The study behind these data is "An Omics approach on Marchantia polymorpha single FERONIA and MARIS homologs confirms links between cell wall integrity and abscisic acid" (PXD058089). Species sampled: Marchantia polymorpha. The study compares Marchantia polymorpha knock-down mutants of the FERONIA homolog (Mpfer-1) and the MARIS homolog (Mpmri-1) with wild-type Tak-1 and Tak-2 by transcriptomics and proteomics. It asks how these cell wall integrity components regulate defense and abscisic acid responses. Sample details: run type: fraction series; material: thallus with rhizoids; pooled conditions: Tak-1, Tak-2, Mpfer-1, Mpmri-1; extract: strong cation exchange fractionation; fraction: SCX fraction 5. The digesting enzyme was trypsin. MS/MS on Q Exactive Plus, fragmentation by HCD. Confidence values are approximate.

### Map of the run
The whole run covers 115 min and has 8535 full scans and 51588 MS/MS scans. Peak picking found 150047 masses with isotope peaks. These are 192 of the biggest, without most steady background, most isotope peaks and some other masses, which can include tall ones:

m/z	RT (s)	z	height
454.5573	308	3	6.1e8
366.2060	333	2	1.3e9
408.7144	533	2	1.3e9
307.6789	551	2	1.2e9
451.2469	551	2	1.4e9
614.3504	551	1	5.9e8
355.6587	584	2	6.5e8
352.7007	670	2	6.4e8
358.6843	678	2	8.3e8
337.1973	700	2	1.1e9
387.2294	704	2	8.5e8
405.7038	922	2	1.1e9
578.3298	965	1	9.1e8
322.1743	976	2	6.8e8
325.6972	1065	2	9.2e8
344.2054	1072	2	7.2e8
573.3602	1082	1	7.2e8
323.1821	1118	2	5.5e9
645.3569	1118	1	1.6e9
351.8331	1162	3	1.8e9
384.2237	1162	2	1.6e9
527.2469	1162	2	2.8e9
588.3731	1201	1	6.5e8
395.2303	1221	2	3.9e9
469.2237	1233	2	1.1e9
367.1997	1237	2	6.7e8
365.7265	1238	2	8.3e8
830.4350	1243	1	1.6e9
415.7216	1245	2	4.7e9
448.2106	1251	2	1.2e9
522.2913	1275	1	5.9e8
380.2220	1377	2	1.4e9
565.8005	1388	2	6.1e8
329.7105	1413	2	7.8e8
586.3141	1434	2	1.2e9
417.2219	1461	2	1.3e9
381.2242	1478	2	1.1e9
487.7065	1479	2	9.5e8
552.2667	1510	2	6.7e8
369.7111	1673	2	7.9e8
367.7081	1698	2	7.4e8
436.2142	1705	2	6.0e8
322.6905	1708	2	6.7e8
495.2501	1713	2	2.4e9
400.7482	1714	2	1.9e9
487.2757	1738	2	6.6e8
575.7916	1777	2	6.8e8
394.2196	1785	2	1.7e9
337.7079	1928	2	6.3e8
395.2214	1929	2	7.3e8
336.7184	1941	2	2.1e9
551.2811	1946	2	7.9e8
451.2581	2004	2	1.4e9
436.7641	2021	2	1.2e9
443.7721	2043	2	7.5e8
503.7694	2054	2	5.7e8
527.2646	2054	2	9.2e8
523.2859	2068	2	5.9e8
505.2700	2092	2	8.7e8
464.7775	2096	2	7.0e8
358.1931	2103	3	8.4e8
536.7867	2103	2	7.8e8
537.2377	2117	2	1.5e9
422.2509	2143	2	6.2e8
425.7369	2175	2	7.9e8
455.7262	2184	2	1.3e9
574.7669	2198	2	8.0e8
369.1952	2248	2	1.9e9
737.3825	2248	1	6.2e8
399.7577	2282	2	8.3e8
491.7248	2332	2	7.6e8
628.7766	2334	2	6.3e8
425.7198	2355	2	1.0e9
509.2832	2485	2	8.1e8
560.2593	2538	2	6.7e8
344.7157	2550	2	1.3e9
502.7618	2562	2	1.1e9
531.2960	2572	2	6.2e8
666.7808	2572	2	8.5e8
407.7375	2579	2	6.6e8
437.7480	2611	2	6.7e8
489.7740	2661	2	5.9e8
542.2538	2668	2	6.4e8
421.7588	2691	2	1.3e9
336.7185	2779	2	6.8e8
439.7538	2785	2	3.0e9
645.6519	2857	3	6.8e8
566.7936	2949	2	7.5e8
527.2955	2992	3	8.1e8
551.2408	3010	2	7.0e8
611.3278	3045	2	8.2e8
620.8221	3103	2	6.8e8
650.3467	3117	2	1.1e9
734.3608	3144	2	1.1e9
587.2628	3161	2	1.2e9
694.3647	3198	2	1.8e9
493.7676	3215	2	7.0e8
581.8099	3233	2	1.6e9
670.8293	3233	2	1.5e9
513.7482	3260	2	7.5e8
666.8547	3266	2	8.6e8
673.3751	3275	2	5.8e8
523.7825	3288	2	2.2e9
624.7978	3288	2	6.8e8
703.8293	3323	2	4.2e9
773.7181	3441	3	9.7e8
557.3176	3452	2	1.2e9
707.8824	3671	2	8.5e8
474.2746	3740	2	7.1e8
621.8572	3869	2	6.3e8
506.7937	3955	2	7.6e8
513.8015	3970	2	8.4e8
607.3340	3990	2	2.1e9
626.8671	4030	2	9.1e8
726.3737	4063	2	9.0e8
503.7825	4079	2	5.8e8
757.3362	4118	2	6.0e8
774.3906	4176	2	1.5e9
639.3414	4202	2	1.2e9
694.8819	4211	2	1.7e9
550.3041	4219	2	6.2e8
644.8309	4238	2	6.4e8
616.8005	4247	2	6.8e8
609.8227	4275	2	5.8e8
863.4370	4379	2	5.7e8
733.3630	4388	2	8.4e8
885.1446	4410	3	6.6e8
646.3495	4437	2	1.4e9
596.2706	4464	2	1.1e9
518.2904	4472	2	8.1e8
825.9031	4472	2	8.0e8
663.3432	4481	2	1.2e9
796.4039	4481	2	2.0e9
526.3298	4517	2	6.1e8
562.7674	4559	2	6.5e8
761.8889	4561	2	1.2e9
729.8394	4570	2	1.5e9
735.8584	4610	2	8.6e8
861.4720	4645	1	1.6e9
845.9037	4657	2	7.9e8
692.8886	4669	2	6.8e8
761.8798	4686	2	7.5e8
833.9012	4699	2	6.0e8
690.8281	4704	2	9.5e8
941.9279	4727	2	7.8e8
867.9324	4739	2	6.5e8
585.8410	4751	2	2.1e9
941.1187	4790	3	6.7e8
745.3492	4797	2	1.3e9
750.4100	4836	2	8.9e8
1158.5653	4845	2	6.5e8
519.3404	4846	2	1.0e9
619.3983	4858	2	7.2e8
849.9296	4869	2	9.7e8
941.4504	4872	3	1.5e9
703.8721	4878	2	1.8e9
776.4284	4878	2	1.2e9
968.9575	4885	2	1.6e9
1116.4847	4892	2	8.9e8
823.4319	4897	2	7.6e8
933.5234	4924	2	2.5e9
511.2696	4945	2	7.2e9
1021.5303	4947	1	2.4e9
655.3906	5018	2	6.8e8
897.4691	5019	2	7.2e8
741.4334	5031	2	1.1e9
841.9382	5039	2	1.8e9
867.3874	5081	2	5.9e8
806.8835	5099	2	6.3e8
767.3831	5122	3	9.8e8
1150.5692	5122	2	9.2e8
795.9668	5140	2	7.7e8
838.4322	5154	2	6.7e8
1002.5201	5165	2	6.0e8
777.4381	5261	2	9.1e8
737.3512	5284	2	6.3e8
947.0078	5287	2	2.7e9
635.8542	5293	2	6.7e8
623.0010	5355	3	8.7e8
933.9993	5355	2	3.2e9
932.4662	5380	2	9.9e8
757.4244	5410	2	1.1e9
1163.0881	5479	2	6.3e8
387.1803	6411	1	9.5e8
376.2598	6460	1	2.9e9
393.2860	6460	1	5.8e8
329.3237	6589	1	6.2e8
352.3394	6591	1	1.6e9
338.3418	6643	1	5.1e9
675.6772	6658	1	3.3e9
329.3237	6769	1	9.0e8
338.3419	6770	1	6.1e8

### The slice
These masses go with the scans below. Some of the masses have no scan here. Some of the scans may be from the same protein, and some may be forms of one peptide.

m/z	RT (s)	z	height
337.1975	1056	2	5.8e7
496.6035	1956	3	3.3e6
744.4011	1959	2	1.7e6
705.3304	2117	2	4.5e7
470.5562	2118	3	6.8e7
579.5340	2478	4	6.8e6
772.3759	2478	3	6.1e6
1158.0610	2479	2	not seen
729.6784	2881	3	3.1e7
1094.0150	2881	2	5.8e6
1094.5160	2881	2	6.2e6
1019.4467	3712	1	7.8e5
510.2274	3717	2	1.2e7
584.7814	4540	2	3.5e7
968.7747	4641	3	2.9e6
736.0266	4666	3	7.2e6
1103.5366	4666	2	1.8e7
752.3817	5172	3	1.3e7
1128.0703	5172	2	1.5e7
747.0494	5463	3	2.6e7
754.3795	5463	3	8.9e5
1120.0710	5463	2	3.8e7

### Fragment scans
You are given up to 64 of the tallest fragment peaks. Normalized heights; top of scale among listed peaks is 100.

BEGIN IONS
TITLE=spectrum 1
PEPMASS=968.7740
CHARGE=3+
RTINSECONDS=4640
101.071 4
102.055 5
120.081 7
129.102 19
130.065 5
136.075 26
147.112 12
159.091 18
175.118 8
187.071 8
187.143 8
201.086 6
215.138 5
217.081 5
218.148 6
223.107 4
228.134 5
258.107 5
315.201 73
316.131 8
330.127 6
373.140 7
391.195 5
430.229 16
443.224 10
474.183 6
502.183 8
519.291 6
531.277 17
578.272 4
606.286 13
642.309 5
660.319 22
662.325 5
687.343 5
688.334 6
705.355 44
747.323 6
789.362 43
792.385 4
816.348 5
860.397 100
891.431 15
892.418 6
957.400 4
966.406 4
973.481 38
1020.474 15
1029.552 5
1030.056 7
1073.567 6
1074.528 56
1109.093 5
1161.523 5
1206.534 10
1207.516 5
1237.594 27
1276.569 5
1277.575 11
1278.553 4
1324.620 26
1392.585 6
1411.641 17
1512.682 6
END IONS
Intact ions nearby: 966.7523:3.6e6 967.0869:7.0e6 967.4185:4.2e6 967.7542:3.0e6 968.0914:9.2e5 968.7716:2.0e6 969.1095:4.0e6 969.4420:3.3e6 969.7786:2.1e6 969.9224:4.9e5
Ranking:
- ADKQYVWEGEADTSSYTIAEETDPAK (high, 99%)
Source protein: Histidine kinase/HSP90-like ATPase domain-containing protein (Mp_5g15940, A0AAF6BIT8)
Marked peaks: 147.112 = y(1), 218.148 = y(2), 315.201 = y(3), 430.229 = y(4), 531.277 = y(5), 660.319 = y(6), 789.362 = y(7), 860.397 = y(8), 973.481 = y(9), 1074.528 = y(10), 1237.594 = y(11), 1324.620 = y(12), 1411.641 = y(13), 1512.682 = y(14), 187.071 = b(2), 443.224 = b(4), 606.286 = b(5), 705.355 = b(6), 891.431 = b(7), 1020.474 = b(8), 1206.534 = b(10), 1277.575 = b(11), 1392.585 = b(12), 747.323 = b(13)(2+), 966.406 = b(17)(2+), 129.102 = y(1)-18, 642.309 = y(6)-18, 687.343 = b(6)-18, 688.334 = b(6)-17, 957.400 = b(17)-18(2+), 187.143 = int TI-28, 201.086 = int EA, 215.138 = int TI, 217.081 = int DT, 258.107 = int GEA, 330.127 = int AEE, 391.195 = int QYV, 519.291 = int KQYV, 101.071 = Imm-Q, 102.055 = Imm-E, 136.075 = Imm-Y, 159.091 = Imm-W

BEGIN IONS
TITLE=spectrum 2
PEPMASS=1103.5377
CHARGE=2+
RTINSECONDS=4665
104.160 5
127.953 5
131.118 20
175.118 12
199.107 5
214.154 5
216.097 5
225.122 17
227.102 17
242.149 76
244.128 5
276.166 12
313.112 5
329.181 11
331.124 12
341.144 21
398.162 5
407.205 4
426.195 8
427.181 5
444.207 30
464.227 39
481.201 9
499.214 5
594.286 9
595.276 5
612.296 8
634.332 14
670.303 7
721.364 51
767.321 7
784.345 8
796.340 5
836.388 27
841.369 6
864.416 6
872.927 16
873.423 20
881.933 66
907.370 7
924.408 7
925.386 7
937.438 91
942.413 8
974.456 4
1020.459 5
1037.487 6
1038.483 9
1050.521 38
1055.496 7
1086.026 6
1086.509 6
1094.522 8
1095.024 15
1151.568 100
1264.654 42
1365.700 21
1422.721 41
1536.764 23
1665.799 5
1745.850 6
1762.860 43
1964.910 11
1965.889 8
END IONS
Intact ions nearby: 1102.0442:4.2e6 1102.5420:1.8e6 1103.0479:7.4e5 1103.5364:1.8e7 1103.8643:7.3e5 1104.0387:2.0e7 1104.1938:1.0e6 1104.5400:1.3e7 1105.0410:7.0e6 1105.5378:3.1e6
Ranking:
- IQSDPENGTITITDSGIGMTR (high, 99%)
Source protein: Histidine kinase/HSP90-like ATPase domain-containing protein (Mp_5g15940, A0AAF6BIT8)
Marked peaks: 175.118 = y(1), 276.166 = y(2), 407.205 = y(3), 464.227 = y(4), 634.332 = y(6), 721.364 = y(7), 836.388 = y(8), 937.438 = y(9), 1050.521 = y(10), 1151.568 = y(11), 1264.654 = y(12), 1365.700 = y(13), 1422.721 = y(14), 1536.764 = y(15), 1665.799 = y(16), 1762.860 = y(17), 881.933 = y(17)(2+), 1964.910 = y(19), 242.149 = b(2), 329.181 = b(3), 444.207 = b(4), 670.303 = b(6), 784.345 = b(7), 841.369 = b(8), 942.413 = b(9), 1055.496 = b(10), 872.927 = y(17)-18(2+), 873.423 = y(17)-17(2+), 974.456 = y(19)-17(2+), 225.122 = b(2)-17, 426.195 = b(4)-18, 427.181 = b(4)-17, 767.321 = b(7)-17, 924.408 = b(9)-18, 925.386 = b(9)-17, 1037.487 = b(10)-18, 214.154 = a(2), 1094.522 = parent-18(2+), 1095.024 = parent-17(2+), 199.107 = int PE-28, 216.097 = int QS, 227.102 = int PE, 313.112 = int QSD-18, 331.124 = int QSD, 341.144 = int PEN, 499.214 = int PENGT, 612.296 = int PENGTI

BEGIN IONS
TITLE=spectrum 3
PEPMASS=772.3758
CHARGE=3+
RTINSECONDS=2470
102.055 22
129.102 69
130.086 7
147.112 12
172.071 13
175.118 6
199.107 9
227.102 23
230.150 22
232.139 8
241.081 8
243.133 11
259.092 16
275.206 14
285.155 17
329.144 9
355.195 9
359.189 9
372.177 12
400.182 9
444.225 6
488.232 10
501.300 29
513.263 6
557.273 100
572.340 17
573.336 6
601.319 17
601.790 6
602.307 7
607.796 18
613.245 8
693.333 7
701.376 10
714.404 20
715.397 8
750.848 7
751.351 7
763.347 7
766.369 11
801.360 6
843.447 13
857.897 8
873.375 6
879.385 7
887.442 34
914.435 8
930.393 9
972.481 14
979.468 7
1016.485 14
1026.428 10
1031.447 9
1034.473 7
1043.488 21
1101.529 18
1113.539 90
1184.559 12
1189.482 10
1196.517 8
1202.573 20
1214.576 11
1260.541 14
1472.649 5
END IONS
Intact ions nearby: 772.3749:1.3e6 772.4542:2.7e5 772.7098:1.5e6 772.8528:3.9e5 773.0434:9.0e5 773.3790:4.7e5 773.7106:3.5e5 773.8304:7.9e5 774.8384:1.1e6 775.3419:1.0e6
Ranking:
- TKEEIIEEETPEGEEAPEKK (high, 99%)
Source protein: Histidine kinase/HSP90-like ATPase domain-containing protein (Mp_5g15940, A0AAF6BIT8)
Marked peaks: 147.112 = y(1), 275.206 = y(2), 501.300 = y(4), 572.340 = y(5), 701.376 = y(6), 887.442 = y(8), 444.225 = y(8)(2+), 1016.485 = y(9), 1113.539 = y(10), 557.273 = y(10)(2+), 1214.576 = y(11), 607.796 = y(11)(2+), 1472.649 = y(13), 801.360 = y(14)(2+), 857.897 = y(15)(2+), 914.435 = y(16)(2+), 1043.488 = y(18)(2+), 230.150 = b(2), 359.189 = b(3), 488.232 = b(4), 601.319 = b(5), 714.404 = b(6), 843.447 = b(7), 972.481 = b(8), 1101.529 = b(9), 1202.573 = b(10), 601.790 = b(10)(2+), 129.102 = y(1)-18, 130.086 = y(1)-17, 1034.473 = y(18)-18(2+), 1184.559 = b(10)-18, 766.369 = parent-18(3+), 199.107 = int TP, 227.102 = int PE, 241.081 = int EE-18, 243.133 = int EI, 259.092 = int EE, 355.195 = int PEK, 372.177 = int EEI, 613.245 = int PEGEEA, 102.055 = Imm-E

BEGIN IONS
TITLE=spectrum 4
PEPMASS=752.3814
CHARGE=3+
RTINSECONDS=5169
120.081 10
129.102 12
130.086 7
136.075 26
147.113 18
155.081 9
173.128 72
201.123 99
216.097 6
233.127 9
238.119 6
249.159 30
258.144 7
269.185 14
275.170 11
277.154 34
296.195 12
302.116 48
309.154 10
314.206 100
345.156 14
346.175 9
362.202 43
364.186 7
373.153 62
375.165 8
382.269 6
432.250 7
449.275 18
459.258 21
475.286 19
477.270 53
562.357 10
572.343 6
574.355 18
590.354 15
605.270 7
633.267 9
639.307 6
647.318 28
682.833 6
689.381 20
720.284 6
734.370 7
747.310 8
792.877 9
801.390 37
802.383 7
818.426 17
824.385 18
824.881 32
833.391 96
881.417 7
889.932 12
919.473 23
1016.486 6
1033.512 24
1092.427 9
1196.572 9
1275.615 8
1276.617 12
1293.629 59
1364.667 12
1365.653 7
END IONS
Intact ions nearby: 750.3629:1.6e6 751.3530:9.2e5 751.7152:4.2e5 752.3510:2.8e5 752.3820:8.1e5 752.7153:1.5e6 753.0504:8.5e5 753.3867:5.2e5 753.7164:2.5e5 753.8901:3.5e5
Ranking:
- SLLYIPGM[+15.9949]APYNTEDVLSQK (high, 99%)
Source protein: Histidine kinase/HSP90-like ATPase domain-containing protein (Mp_5g15940, A0AAF6BIT8)
Marked peaks: 147.113 = y(1), 275.170 = y(2), 362.202 = y(3), 475.286 = y(4), 574.355 = y(5), 689.381 = y(6), 818.426 = y(7), 919.473 = y(8), 1033.512 = y(9), 1196.572 = y(10), 1293.629 = y(11), 647.318 = y(11)(2+), 1364.667 = y(12), 682.833 = y(12)(2+), 833.391 = y(15)(2+), 889.932 = y(16)(2+), 201.123 = b(2), 314.206 = b(3), 477.270 = b(4), 590.354 = b(5), 129.102 = y(1)-18, 130.086 = y(1)-17, 258.144 = y(2)-17, 801.390 = y(7)-17, 1016.486 = y(9)-17, 1275.615 = y(11)-18, 824.385 = y(15)-18(2+), 824.881 = y(15)-17(2+), 881.417 = y(16)-17(2+), 296.195 = b(3)-18, 459.258 = b(4)-18, 572.343 = b(5)-18, 173.128 = a(2), 449.275 = a(4), 562.357 = a(5), 155.081 = int PG, 216.097 = int NT, 249.159 = int LY-28, 277.154 = int LY, 302.116 = int PGM[+15.9949], 373.153 = int PGM[+15.9949]A, 375.165 = int PYN, 633.267 = int PGM[+15.9949]APY, 720.284 = int PYNTED, 136.075 = Imm-Y, 1276.617 = y(11)-18+i

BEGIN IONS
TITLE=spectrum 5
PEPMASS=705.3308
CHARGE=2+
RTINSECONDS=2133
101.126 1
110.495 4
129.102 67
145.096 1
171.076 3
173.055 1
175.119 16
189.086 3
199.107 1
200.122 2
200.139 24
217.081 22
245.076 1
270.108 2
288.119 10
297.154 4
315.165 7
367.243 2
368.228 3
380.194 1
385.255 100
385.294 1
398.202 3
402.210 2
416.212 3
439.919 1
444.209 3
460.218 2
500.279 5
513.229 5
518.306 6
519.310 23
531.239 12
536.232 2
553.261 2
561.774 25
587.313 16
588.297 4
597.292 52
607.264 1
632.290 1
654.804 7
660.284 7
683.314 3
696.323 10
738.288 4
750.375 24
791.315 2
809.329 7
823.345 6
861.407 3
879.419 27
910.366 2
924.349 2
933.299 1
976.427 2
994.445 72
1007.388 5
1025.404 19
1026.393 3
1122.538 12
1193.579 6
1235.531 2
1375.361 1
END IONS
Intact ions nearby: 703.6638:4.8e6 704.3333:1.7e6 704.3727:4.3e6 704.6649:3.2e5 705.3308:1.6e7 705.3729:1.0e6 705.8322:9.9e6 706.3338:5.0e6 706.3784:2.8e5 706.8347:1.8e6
Ranking:
- TDAKDEYSDPIR (high, 99%)
Source protein: Histidine kinase/HSP90-like ATPase domain-containing protein (Mp_5g15940, A0AAF6BIT8)
Marked peaks: 175.119 = y(1), 385.255 = y(3), 500.279 = y(4), 587.313 = y(5), 750.375 = y(6), 879.419 = y(7), 994.445 = y(8), 1122.538 = y(9), 561.774 = y(9)(2+), 1193.579 = y(10), 597.292 = y(10)(2+), 654.804 = y(11)(2+), 217.081 = b(2), 288.119 = b(3), 416.212 = b(4), 531.239 = b(5), 660.284 = b(6), 823.345 = b(7), 1025.404 = b(9), 1235.531 = b(11), 367.243 = y(3)-18, 368.228 = y(3)-17, 861.407 = y(7)-18, 976.427 = y(8)-18, 553.261 = y(9)-17(2+), 270.108 = b(3)-18, 398.202 = b(4)-18, 513.229 = b(5)-18, 1007.388 = b(9)-18, 189.086 = a(2), 632.290 = a(6), 696.323 = parent-18(2+), 200.139 = int AK, 245.076 = int DE, 315.165 = int DAK, 444.209 = int AKDE, 536.232 = int KDEY

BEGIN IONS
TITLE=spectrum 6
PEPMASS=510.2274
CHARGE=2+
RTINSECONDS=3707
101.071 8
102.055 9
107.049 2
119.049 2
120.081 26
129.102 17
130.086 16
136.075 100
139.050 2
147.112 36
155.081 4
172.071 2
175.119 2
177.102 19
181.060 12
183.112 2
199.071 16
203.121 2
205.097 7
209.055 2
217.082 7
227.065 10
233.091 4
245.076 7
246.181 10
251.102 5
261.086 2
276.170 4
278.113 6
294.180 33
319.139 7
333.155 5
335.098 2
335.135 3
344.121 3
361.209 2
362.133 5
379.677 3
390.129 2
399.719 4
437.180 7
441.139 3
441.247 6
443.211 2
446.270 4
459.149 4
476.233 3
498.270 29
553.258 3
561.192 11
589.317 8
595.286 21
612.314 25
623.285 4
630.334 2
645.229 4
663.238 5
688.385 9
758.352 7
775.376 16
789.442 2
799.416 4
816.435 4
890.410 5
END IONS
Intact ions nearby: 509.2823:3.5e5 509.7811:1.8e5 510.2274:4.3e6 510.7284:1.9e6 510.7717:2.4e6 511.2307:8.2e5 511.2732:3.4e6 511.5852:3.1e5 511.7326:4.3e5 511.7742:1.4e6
Ranking:
- EDYNGFFK (high, 99%)
Source protein: Histidine kinase/HSP90-like ATPase domain-containing protein (Mp_5g15940, A0AAF6BIT8)
Marked peaks: 147.112 = y(1), 294.180 = y(2), 441.247 = y(3), 498.270 = y(4), 612.314 = y(5), 775.376 = y(6), 890.410 = y(7), 245.076 = b(2), 129.102 = y(1)-18, 130.086 = y(1)-17, 276.170 = y(2)-18, 595.286 = y(5)-17, 758.352 = y(6)-17, 379.677 = y(6)-17(2+), 227.065 = b(2)-18, 390.129 = b(3)-18, 561.192 = b(5)-18, 102.055 = a(1), 217.082 = a(2), 172.071 = int NG, 278.113 = int YN, 319.139 = int NGF, 335.135 = int YNG, 120.081 = Imm-F, 136.075 = Imm-Y
Further peaks fit a co-eluting peptide: GFQVIDDVK, 2+, precursor 510.77. Ions: 205.097 = b(2), 246.181 = y(2), 333.155 = b(3), 361.209 = y(3), 476.233 = y(4), 589.317 = y(5), 688.385 = y(6)

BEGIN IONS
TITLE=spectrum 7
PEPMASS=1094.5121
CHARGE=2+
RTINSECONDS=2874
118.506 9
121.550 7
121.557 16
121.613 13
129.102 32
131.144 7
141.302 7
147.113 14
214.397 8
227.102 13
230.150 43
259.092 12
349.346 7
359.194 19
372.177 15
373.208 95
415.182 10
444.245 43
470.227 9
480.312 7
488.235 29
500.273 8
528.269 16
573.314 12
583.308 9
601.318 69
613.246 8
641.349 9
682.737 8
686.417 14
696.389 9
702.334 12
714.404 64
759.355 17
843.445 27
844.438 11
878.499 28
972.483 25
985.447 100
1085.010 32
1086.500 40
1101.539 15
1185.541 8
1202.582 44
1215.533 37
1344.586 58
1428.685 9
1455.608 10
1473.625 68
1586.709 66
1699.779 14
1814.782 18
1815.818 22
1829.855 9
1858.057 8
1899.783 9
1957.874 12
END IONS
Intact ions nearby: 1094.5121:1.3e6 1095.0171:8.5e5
Ranking:
- TKEEIIEEETPEGEEAPEK selected as M+1 (high, 99%)
Source protein: Histidine kinase/HSP90-like ATPase domain-containing protein (Mp_5g15940, A0AAF6BIT8)
Marked peaks: 147.113 = y(1), 373.208 = y(3), 444.245 = y(4), 702.334 = y(6), 759.355 = y(7), 985.447 = y(9), 1086.500 = y(10), 1215.533 = y(11), 1344.586 = y(12), 1473.625 = y(13), 1586.709 = y(14), 1699.779 = y(15), 1957.874 = y(17), 230.150 = b(2), 359.194 = b(3), 488.235 = b(4), 601.318 = b(5), 714.404 = b(6), 843.445 = b(7), 972.483 = b(8), 1101.539 = b(9), 1202.582 = b(10), 1428.685 = b(12), 129.102 = y(1)-18, 1455.608 = y(13)-18, 470.227 = b(4)-18, 583.308 = b(5)-18, 696.389 = b(6)-18, 1185.541 = b(10)-17, 1085.010 = parent-18(2+), 227.102 = int PE, 259.092 = int EE, 372.177 = int EEI, 500.273 = int KEEI, 613.246 = int PEGEEA

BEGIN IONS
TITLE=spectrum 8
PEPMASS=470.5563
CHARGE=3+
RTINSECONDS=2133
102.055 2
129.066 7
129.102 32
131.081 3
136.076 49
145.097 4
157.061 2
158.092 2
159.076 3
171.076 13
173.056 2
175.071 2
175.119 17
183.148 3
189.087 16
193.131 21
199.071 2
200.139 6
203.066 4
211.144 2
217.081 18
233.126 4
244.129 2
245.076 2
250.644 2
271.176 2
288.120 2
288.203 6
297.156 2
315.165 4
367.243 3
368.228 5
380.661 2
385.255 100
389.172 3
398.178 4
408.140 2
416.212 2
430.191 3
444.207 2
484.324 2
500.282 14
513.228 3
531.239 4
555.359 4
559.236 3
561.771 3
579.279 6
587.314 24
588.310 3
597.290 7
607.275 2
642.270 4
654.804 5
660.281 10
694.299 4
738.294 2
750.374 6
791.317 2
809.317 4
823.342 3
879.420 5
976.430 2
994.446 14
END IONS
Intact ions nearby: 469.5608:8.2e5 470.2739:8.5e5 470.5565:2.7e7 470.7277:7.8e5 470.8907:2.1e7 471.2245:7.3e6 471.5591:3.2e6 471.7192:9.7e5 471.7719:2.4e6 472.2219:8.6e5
Same neutral mass as scan 5, at another charge and at about the same time. The peaks in common include scan 5's y(4), y(5), y(6), y(7), y(8), y(9)(2+), y(10)(2+) and y(11)(2+).
Ranking:
- TDAKDEYSDPIR (high, 99%)
Source protein: Histidine kinase/HSP90-like ATPase domain-containing protein (Mp_5g15940, A0AAF6BIT8)
Marked peaks: 175.119 = y(1), 288.203 = y(2), 385.255 = y(3), 193.131 = y(3)(2+), 500.282 = y(4), 250.644 = y(4)(2+), 587.314 = y(5), 750.374 = y(6), 879.420 = y(7), 994.446 = y(8), 561.771 = y(9)(2+), 597.290 = y(10)(2+), 654.804 = y(11)(2+), 217.081 = b(2), 288.120 = b(3), 416.212 = b(4), 531.239 = b(5), 660.281 = b(6), 823.342 = b(7), 158.092 = y(1)-17, 271.176 = y(2)-17, 367.243 = y(3)-18, 368.228 = y(3)-17, 976.430 = y(8)-18, 199.071 = b(2)-18, 513.228 = b(5)-18, 642.270 = b(6)-18, 189.087 = a(2), 175.071 = int SD-28, 183.148 = int PI-28, 200.139 = int AK, 203.066 = int SD, 211.144 = int PI, 244.129 = int KD, 245.076 = int DE, 315.165 = int DAK, 408.140 = int DEY, 430.191 = int DAKD, 444.207 = int AKDE, 102.055 = Imm-E, 136.076 = Imm-Y

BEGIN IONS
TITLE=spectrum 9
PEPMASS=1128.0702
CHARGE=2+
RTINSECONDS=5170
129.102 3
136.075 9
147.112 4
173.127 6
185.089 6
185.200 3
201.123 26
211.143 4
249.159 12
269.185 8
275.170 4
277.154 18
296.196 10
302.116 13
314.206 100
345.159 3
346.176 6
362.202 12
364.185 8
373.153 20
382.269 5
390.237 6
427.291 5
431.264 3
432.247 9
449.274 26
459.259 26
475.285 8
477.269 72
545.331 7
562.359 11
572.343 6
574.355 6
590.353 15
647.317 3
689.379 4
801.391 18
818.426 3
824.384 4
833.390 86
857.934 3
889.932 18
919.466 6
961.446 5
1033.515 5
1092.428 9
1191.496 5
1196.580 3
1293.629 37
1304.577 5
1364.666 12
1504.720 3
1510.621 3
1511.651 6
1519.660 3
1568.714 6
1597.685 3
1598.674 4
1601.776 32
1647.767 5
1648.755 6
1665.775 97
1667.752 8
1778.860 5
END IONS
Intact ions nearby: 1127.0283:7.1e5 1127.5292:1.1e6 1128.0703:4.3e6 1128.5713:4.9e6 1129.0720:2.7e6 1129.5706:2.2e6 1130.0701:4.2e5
Same neutral mass as scan 4, at another charge and at about the same time. Shared peaks include that scan's y(8), y(9), y(10), y(11), y(11)(2+), y(12), y(15)(2+) and y(16)(2+).
Ranking:
- SLLYIPGM[+15.9949]APYNTEDVLSQK (high, 99%)
Source protein: Histidine kinase/HSP90-like ATPase domain-containing protein (Mp_5g15940, A0AAF6BIT8)
Marked peaks: 147.112 = y(1), 275.170 = y(2), 362.202 = y(3), 475.285 = y(4), 574.355 = y(5), 689.379 = y(6), 818.426 = y(7), 919.466 = y(8), 1033.515 = y(9), 1196.580 = y(10), 1293.629 = y(11), 647.317 = y(11)(2+), 1364.666 = y(12), 1568.714 = y(14), 1665.775 = y(15), 833.390 = y(15)(2+), 1778.860 = y(16), 889.932 = y(16)(2+), 201.123 = b(2), 314.206 = b(3), 477.269 = b(4), 590.353 = b(5), 129.102 = y(1)-18, 801.391 = y(7)-17, 1504.720 = y(14)-64, 1601.776 = y(15)-64, 1647.767 = y(15)-18, 1648.755 = y(15)-17, 824.384 = y(15)-18(2+), 857.934 = y(16)-64(2+), 296.196 = b(3)-18, 459.259 = b(4)-18, 572.343 = b(5)-18, 173.127 = a(2), 449.274 = a(4), 562.359 = a(5), 211.143 = int IP, 249.159 = int LY-28, 277.154 = int LY, 302.116 = int PGM[+15.9949], 373.153 = int PGM[+15.9949]A, 390.237 = int LLY, 136.075 = Imm-Y

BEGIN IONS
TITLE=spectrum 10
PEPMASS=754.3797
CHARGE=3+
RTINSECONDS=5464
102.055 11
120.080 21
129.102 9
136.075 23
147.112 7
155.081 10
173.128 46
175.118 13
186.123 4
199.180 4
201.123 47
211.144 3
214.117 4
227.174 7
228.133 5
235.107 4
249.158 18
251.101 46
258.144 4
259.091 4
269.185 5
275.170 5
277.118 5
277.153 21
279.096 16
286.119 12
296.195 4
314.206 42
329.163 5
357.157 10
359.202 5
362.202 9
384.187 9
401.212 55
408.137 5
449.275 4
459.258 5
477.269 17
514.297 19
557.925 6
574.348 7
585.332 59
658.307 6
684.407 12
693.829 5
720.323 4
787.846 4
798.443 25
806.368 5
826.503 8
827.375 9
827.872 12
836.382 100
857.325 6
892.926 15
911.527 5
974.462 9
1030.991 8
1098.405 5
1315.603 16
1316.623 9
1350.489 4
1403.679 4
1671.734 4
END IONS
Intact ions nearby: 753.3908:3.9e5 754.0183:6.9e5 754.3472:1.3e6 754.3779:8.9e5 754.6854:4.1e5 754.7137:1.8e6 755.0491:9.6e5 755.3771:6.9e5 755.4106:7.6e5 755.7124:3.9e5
Against scan 9, the neutral mass is about 5.99 Da heavier. The peaks in common include scan 9's b(2), b(3), b(4), y(1), y(2), y(3) and y(5). Shifted by that mass, divided by the ion's charge: scan 9's y(15)(2+) to 836.382, y(16)(2+) to 892.926.
Ranking:
- SLLYIPGMAPYNTEDVLSQK, carrying a sodium ion in place of a proton (+21.982 Da) at an undetermined site (fairly high, 90%)
Source protein: Histidine kinase/HSP90-like ATPase domain-containing protein (Mp_5g15940, A0AAF6BIT8)
Marked peaks: 147.112 = y(1), 275.170 = y(2), 362.202 = y(3), 574.348 = y(5), 1315.603 = y(11), 658.307 = y(11)(2+), 693.829 = y(12)(2+), 836.382 = y(15)(2+), 892.926 = y(16)(2+), 974.462 = y(17)(2+), 1030.991 = y(18)(2+), 201.123 = b(2), 314.206 = b(3), 477.269 = b(4), 129.102 = y(1)-18, 258.144 = y(2)-17, 827.375 = y(15)-18(2+), 827.872 = y(15)-17(2+), 296.195 = b(3)-18, 459.258 = b(4)-18, 173.128 = a(2), 449.275 = a(4), 155.081 = int PG, 199.180 = int LL-28, 211.144 = int IP, 227.174 = int LL, 249.158 = int LY-28, 277.153 = int LY, 286.119 = int PGM, 357.157 = int PGMA, 136.075 = Imm-Y

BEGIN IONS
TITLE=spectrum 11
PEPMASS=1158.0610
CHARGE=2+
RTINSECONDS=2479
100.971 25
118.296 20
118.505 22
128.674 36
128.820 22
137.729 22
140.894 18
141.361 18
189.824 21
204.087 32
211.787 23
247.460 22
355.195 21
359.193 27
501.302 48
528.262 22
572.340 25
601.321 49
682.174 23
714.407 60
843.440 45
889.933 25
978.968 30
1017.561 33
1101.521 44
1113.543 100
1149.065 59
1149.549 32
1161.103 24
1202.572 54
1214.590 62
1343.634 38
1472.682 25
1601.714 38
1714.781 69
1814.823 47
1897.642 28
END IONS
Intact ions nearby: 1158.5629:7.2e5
The same neutral mass as scan 3, at another charge and at about the same time. Recurring here: scan 3's b(6), b(7), b(9), b(10), y(4), y(5), y(10) and y(11).
Ranking:
- TKEEIIEEETPEGEEAPEKK (fairly high, 90%)
Source protein: Histidine kinase/HSP90-like ATPase domain-containing protein (Mp_5g15940, A0AAF6BIT8)
Marked peaks: 501.302 = y(4), 572.340 = y(5), 1113.543 = y(10), 1214.590 = y(11), 1343.634 = y(12), 1472.682 = y(13), 1601.714 = y(14), 1714.781 = y(15), 978.968 = y(17)(2+), 359.193 = b(3), 601.321 = b(5), 714.407 = b(6), 843.440 = b(7), 1101.521 = b(9), 1202.572 = b(10), 1814.823 = b(16), 1149.065 = parent-18(2+), 1149.549 = parent-17(2+), 355.195 = int PEK

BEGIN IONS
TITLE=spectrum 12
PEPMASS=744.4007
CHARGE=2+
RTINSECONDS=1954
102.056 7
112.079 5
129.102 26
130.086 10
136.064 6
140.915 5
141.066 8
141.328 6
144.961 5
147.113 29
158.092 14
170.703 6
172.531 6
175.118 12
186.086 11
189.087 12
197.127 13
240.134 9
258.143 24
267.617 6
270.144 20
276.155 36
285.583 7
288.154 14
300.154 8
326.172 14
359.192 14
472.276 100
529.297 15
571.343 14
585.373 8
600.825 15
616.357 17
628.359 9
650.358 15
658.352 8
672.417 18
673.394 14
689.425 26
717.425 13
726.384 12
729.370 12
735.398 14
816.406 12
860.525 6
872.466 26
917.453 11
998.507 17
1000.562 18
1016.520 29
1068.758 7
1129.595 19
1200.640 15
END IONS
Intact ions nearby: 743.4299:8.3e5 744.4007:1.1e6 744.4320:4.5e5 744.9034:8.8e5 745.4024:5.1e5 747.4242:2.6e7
Ranking:
- STVAEKEATVPVEK (high, 99%)
Source protein: Histidine kinase/HSP90-like ATPase domain-containing protein (Mp_5g15940, A0AAF6BIT8)
Marked peaks: 147.113 = y(1), 276.155 = y(2), 472.276 = y(4), 571.343 = y(5), 872.466 = y(8), 1000.562 = y(9), 1129.595 = y(10), 1200.640 = y(11), 600.825 = y(11)(2+), 650.358 = y(12)(2+), 189.087 = b(2), 288.154 = b(3), 359.192 = b(4), 816.406 = b(8), 917.453 = b(9), 1016.520 = b(10), 129.102 = y(1)-18, 130.086 = y(1)-17, 258.143 = y(2)-18, 270.144 = b(3)-18, 998.507 = b(10)-18, 735.398 = parent-18(2+), 197.127 = int VP, 300.154 = int VAE, 326.172 = int PVE, 102.056 = Imm-E

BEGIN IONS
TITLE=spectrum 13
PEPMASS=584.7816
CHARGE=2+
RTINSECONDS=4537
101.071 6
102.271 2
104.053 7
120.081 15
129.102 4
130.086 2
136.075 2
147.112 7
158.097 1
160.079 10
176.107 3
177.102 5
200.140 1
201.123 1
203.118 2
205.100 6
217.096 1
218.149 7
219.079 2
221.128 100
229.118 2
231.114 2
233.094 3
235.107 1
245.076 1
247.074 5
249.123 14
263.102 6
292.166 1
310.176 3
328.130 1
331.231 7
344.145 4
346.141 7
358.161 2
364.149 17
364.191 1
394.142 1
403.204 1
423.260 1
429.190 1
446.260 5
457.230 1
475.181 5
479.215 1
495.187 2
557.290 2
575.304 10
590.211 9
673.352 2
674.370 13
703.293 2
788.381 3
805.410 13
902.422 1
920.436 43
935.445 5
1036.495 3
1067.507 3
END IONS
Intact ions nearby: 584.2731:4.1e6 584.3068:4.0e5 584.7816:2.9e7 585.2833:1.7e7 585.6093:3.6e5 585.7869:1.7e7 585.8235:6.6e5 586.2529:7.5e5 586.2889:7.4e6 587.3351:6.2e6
Ranking:
- TFDMVEDIAK (high, 99%)
Source protein: Histidine kinase/HSP90-like ATPase domain-containing protein (Mp_5g15940, A0AAF6BIT8)
Marked peaks: 147.112 = y(1), 218.149 = y(2), 331.231 = y(3), 446.260 = y(4), 575.304 = y(5), 674.370 = y(6), 805.410 = y(7), 403.204 = y(7)(2+), 920.436 = y(8), 1067.507 = y(9), 249.123 = b(2), 364.149 = b(3), 495.187 = b(4), 129.102 = y(1)-18, 130.086 = y(1)-17, 200.140 = y(2)-18, 201.123 = y(2)-17, 557.290 = y(5)-18, 788.381 = y(7)-17, 902.422 = y(8)-18, 231.114 = b(2)-18, 346.141 = b(3)-18, 221.128 = a(2), 219.079 = int DM-28, 229.118 = int VE, 235.107 = int FD-28, 245.076 = int ED, 247.074 = int DM, 263.102 = int FD, 344.145 = int VED, 358.161 = int EDI, 394.142 = int FDM, 457.230 = int VEDI, 475.181 = int DMVE, 104.053 = Imm-M, 120.081 = Imm-F

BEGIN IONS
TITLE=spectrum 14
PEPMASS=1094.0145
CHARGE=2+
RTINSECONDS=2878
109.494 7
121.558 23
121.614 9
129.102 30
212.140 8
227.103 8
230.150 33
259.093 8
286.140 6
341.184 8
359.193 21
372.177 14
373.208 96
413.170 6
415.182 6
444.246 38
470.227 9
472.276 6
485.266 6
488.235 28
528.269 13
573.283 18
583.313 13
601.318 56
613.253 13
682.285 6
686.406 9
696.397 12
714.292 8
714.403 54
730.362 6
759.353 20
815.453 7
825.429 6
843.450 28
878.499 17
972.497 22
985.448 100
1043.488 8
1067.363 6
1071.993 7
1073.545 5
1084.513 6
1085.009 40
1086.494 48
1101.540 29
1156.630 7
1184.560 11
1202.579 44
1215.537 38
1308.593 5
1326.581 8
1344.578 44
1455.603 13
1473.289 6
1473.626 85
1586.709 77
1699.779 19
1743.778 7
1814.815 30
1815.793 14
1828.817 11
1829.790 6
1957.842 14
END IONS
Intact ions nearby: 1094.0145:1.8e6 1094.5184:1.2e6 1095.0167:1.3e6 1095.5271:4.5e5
Compared with scan 3, this peptide measures about 128.09 Da lighter. Shared peaks include that scan's b(3), b(4), b(5), b(6), b(7), b(8), b(9) and b(10). Shifted by that mass: that scan's y(4) to 373.208 (y(3) here), y(5) to 444.246 (y(4) here), y(6) to 573.283 (y(5) here), y(8) to 759.353 (y(7) here), y(10) to 985.448 (y(9) here).
Ranking:
- TKEEIIEEETPEGEEAPEK (high, 99%)
Source protein: Histidine kinase/HSP90-like ATPase domain-containing protein (Mp_5g15940, A0AAF6BIT8)
Marked peaks: 373.208 = y(3), 444.246 = y(4), 573.283 = y(5), 759.353 = y(7), 985.448 = y(9), 1086.494 = y(10), 1215.537 = y(11), 1344.578 = y(12), 1473.626 = y(13), 1586.709 = y(14), 1699.779 = y(15), 1828.817 = y(16), 1043.488 = y(18)(2+), 230.150 = b(2), 359.193 = b(3), 488.235 = b(4), 601.318 = b(5), 714.403 = b(6), 843.450 = b(7), 972.497 = b(8), 1101.540 = b(9), 1202.579 = b(10), 1743.778 = b(15), 1814.815 = b(16), 129.102 = y(1)-18, 1326.581 = y(12)-18, 1455.603 = y(13)-18, 212.140 = b(2)-18, 341.184 = b(3)-18, 470.227 = b(4)-18, 583.313 = b(5)-18, 696.397 = b(6)-18, 825.429 = b(7)-18, 1084.513 = b(9)-17, 1184.560 = b(10)-18, 686.406 = a(6), 815.453 = a(7), 1085.009 = parent-18(2+), 227.103 = int PE, 259.093 = int EE, 372.177 = int EEI, 413.170 = int PEGE

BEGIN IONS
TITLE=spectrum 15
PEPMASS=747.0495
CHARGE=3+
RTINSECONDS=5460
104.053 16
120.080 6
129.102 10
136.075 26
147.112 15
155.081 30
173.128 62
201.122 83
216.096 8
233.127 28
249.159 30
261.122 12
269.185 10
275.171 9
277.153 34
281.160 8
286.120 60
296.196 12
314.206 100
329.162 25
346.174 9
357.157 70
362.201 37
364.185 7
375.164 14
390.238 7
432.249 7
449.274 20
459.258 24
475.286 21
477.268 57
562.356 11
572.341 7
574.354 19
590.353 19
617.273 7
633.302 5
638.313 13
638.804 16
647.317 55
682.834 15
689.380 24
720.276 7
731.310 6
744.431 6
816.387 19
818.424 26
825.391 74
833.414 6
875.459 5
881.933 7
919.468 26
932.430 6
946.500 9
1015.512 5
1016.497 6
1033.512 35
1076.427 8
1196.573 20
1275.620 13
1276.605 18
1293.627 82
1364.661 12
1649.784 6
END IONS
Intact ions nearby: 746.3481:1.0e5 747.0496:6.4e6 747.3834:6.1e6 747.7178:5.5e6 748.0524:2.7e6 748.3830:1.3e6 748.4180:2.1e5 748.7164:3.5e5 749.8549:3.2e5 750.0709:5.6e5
Compared with scan 4, the neutral mass is about 16.00 Da lighter. Shared peaks include that scan's y(7), y(8), y(9), y(10), y(11), y(11)(2+), y(12) and y(12)(2+). Shifted by that mass, divided by the ion's charge: that scan's y(15)(2+) to 825.391, y(16)(2+) to 881.933.
Ranking:
- SLLYIPGMAPYNTEDVLSQK (high, 99%)
Source protein: Histidine kinase/HSP90-like ATPase domain-containing protein (Mp_5g15940, A0AAF6BIT8)
Marked peaks: 147.112 = y(1), 275.171 = y(2), 362.201 = y(3), 475.286 = y(4), 574.354 = y(5), 689.380 = y(6), 818.424 = y(7), 919.468 = y(8), 1033.512 = y(9), 1196.573 = y(10), 1293.627 = y(11), 647.317 = y(11)(2+), 1364.661 = y(12), 682.834 = y(12)(2+), 1649.784 = y(15), 825.391 = y(15)(2+), 881.933 = y(16)(2+), 201.122 = b(2), 314.206 = b(3), 477.268 = b(4), 590.353 = b(5), 744.431 = b(7), 875.459 = b(8), 946.500 = b(9), 129.102 = y(1)-18, 1275.620 = y(11)-18, 1276.605 = y(11)-17, 638.313 = y(11)-18(2+), 638.804 = y(11)-17(2+), 816.387 = y(15)-18(2+), 296.196 = b(3)-18, 459.258 = b(4)-18, 572.341 = b(5)-18, 173.128 = a(2), 449.274 = a(4), 562.356 = a(5), 155.081 = int PG, 216.096 = int NT, 233.127 = int PY-28, 249.159 = int LY-28, 261.122 = int PY, 277.153 = int LY, 286.120 = int PGM, 357.157 = int PGMA, 375.164 = int PYN, 390.238 = int LLY, 617.273 = int PGMAPY, 720.276 = int PYNTED, 104.053 = Imm-M, 136.075 = Imm-Y

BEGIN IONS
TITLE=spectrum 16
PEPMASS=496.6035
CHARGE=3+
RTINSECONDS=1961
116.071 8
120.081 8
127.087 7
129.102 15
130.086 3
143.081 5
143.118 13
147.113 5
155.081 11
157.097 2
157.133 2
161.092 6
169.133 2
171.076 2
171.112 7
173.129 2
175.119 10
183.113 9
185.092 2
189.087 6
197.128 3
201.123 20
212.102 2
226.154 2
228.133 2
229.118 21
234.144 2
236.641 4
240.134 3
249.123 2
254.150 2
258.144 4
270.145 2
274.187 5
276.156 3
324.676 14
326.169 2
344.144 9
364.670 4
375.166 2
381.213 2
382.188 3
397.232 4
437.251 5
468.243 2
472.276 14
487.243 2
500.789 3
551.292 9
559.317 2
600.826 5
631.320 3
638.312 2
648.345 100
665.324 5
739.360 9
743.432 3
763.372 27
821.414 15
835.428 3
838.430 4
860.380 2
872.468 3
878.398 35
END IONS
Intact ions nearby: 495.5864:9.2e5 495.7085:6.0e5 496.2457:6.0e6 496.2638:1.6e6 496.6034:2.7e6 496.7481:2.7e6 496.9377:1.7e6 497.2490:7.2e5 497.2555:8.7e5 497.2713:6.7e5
The same neutral mass as scan 12, in a different charge state and at about the same time. Shared peaks include scan 12's b(2), y(1), y(2), y(4), y(8) and y(11)(2+).
Ranking:
- STVAEKEATVPVEK (fairly high, 90%)
Source protein: Histidine kinase/HSP90-like ATPase domain-containing protein (Mp_5g15940, A0AAF6BIT8)
Marked peaks: 147.113 = y(1), 276.156 = y(2), 472.276 = y(4), 236.641 = y(4)(2+), 743.432 = y(7), 872.468 = y(8), 500.789 = y(9)(2+), 600.826 = y(11)(2+), 189.087 = b(2), 129.102 = y(1)-18, 130.086 = y(1)-17, 258.144 = y(2)-18, 228.133 = y(4)-17(2+), 171.076 = b(2)-18, 270.145 = b(3)-18, 364.670 = b(7)-17(2+), 161.092 = a(2)

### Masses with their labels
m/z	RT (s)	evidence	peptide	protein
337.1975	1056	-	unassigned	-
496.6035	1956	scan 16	STVAEKEATVPVEK	Histidine kinase/HSP90-like ATPase domain-containing protein (A0AAF6BIT8)
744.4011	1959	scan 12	STVAEKEATVPVEK	Histidine kinase/HSP90-like ATPase domain-containing protein (A0AAF6BIT8)
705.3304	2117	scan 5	TDAKDEYSDPIR	Histidine kinase/HSP90-like ATPase domain-containing protein (A0AAF6BIT8)
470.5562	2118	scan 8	TDAKDEYSDPIR	Histidine kinase/HSP90-like ATPase domain-containing protein (A0AAF6BIT8)
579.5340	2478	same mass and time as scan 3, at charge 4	TKEEIIEEETPEGEEAPEKK	Histidine kinase/HSP90-like ATPase domain-containing protein (A0AAF6BIT8)
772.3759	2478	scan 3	TKEEIIEEETPEGEEAPEKK	Histidine kinase/HSP90-like ATPase domain-containing protein (A0AAF6BIT8)
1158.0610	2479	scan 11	TKEEIIEEETPEGEEAPEKK	Histidine kinase/HSP90-like ATPase domain-containing protein (A0AAF6BIT8)
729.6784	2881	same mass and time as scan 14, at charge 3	TKEEIIEEETPEGEEAPEK	Histidine kinase/HSP90-like ATPase domain-containing protein (A0AAF6BIT8)
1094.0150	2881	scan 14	TKEEIIEEETPEGEEAPEK	Histidine kinase/HSP90-like ATPase domain-containing protein (A0AAF6BIT8)
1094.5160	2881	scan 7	TKEEIIEEETPEGEEAPEK selected as M+1	Histidine kinase/HSP90-like ATPase domain-containing protein (A0AAF6BIT8)
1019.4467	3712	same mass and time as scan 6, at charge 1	EDYNGFFK	Histidine kinase/HSP90-like ATPase domain-containing protein (A0AAF6BIT8)
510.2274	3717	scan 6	EDYNGFFK	Histidine kinase/HSP90-like ATPase domain-containing protein (A0AAF6BIT8)
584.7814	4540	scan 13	TFDMVEDIAK	Histidine kinase/HSP90-like ATPase domain-containing protein (A0AAF6BIT8)
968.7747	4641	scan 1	ADKQYVWEGEADTSSYTIAEETDPAK	Histidine kinase/HSP90-like ATPase domain-containing protein (A0AAF6BIT8)
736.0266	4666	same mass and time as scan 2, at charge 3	IQSDPENGTITITDSGIGMTR	Histidine kinase/HSP90-like ATPase domain-containing protein (A0AAF6BIT8)
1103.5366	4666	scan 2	IQSDPENGTITITDSGIGMTR	Histidine kinase/HSP90-like ATPase domain-containing protein (A0AAF6BIT8)
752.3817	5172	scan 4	SLLYIPGM[+15.9949]APYNTEDVLSQK	Histidine kinase/HSP90-like ATPase domain-containing protein (A0AAF6BIT8)
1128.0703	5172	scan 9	SLLYIPGM[+15.9949]APYNTEDVLSQK	Histidine kinase/HSP90-like ATPase domain-containing protein (A0AAF6BIT8)
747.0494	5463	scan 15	SLLYIPGMAPYNTEDVLSQK	Histidine kinase/HSP90-like ATPase domain-containing protein (A0AAF6BIT8)
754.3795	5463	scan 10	SLLYIPGMAPYNTEDVLSQK and a sodium ion in place of a proton (+21.982 Da), position not fixed by the fragments	Histidine kinase/HSP90-like ATPase domain-containing protein (A0AAF6BIT8)
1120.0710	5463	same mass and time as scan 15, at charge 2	SLLYIPGMAPYNTEDVLSQK	Histidine kinase/HSP90-like ATPase domain-containing protein (A0AAF6BIT8)

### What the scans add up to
- Scans 1, 2, 3, 4, 5, 6, 7, 8, 9, 10, 11, 12, 13, 14, 15 and 16: 9 peptides of Histidine kinase/HSP90-like ATPase domain-containing protein (Mp_5g15940, A0AAF6BIT8). These scans cover residues 119-132, 193-213, 275-300, 314-325, 350-369, 400-407, 432-451 and 515-524 of its 836 residues.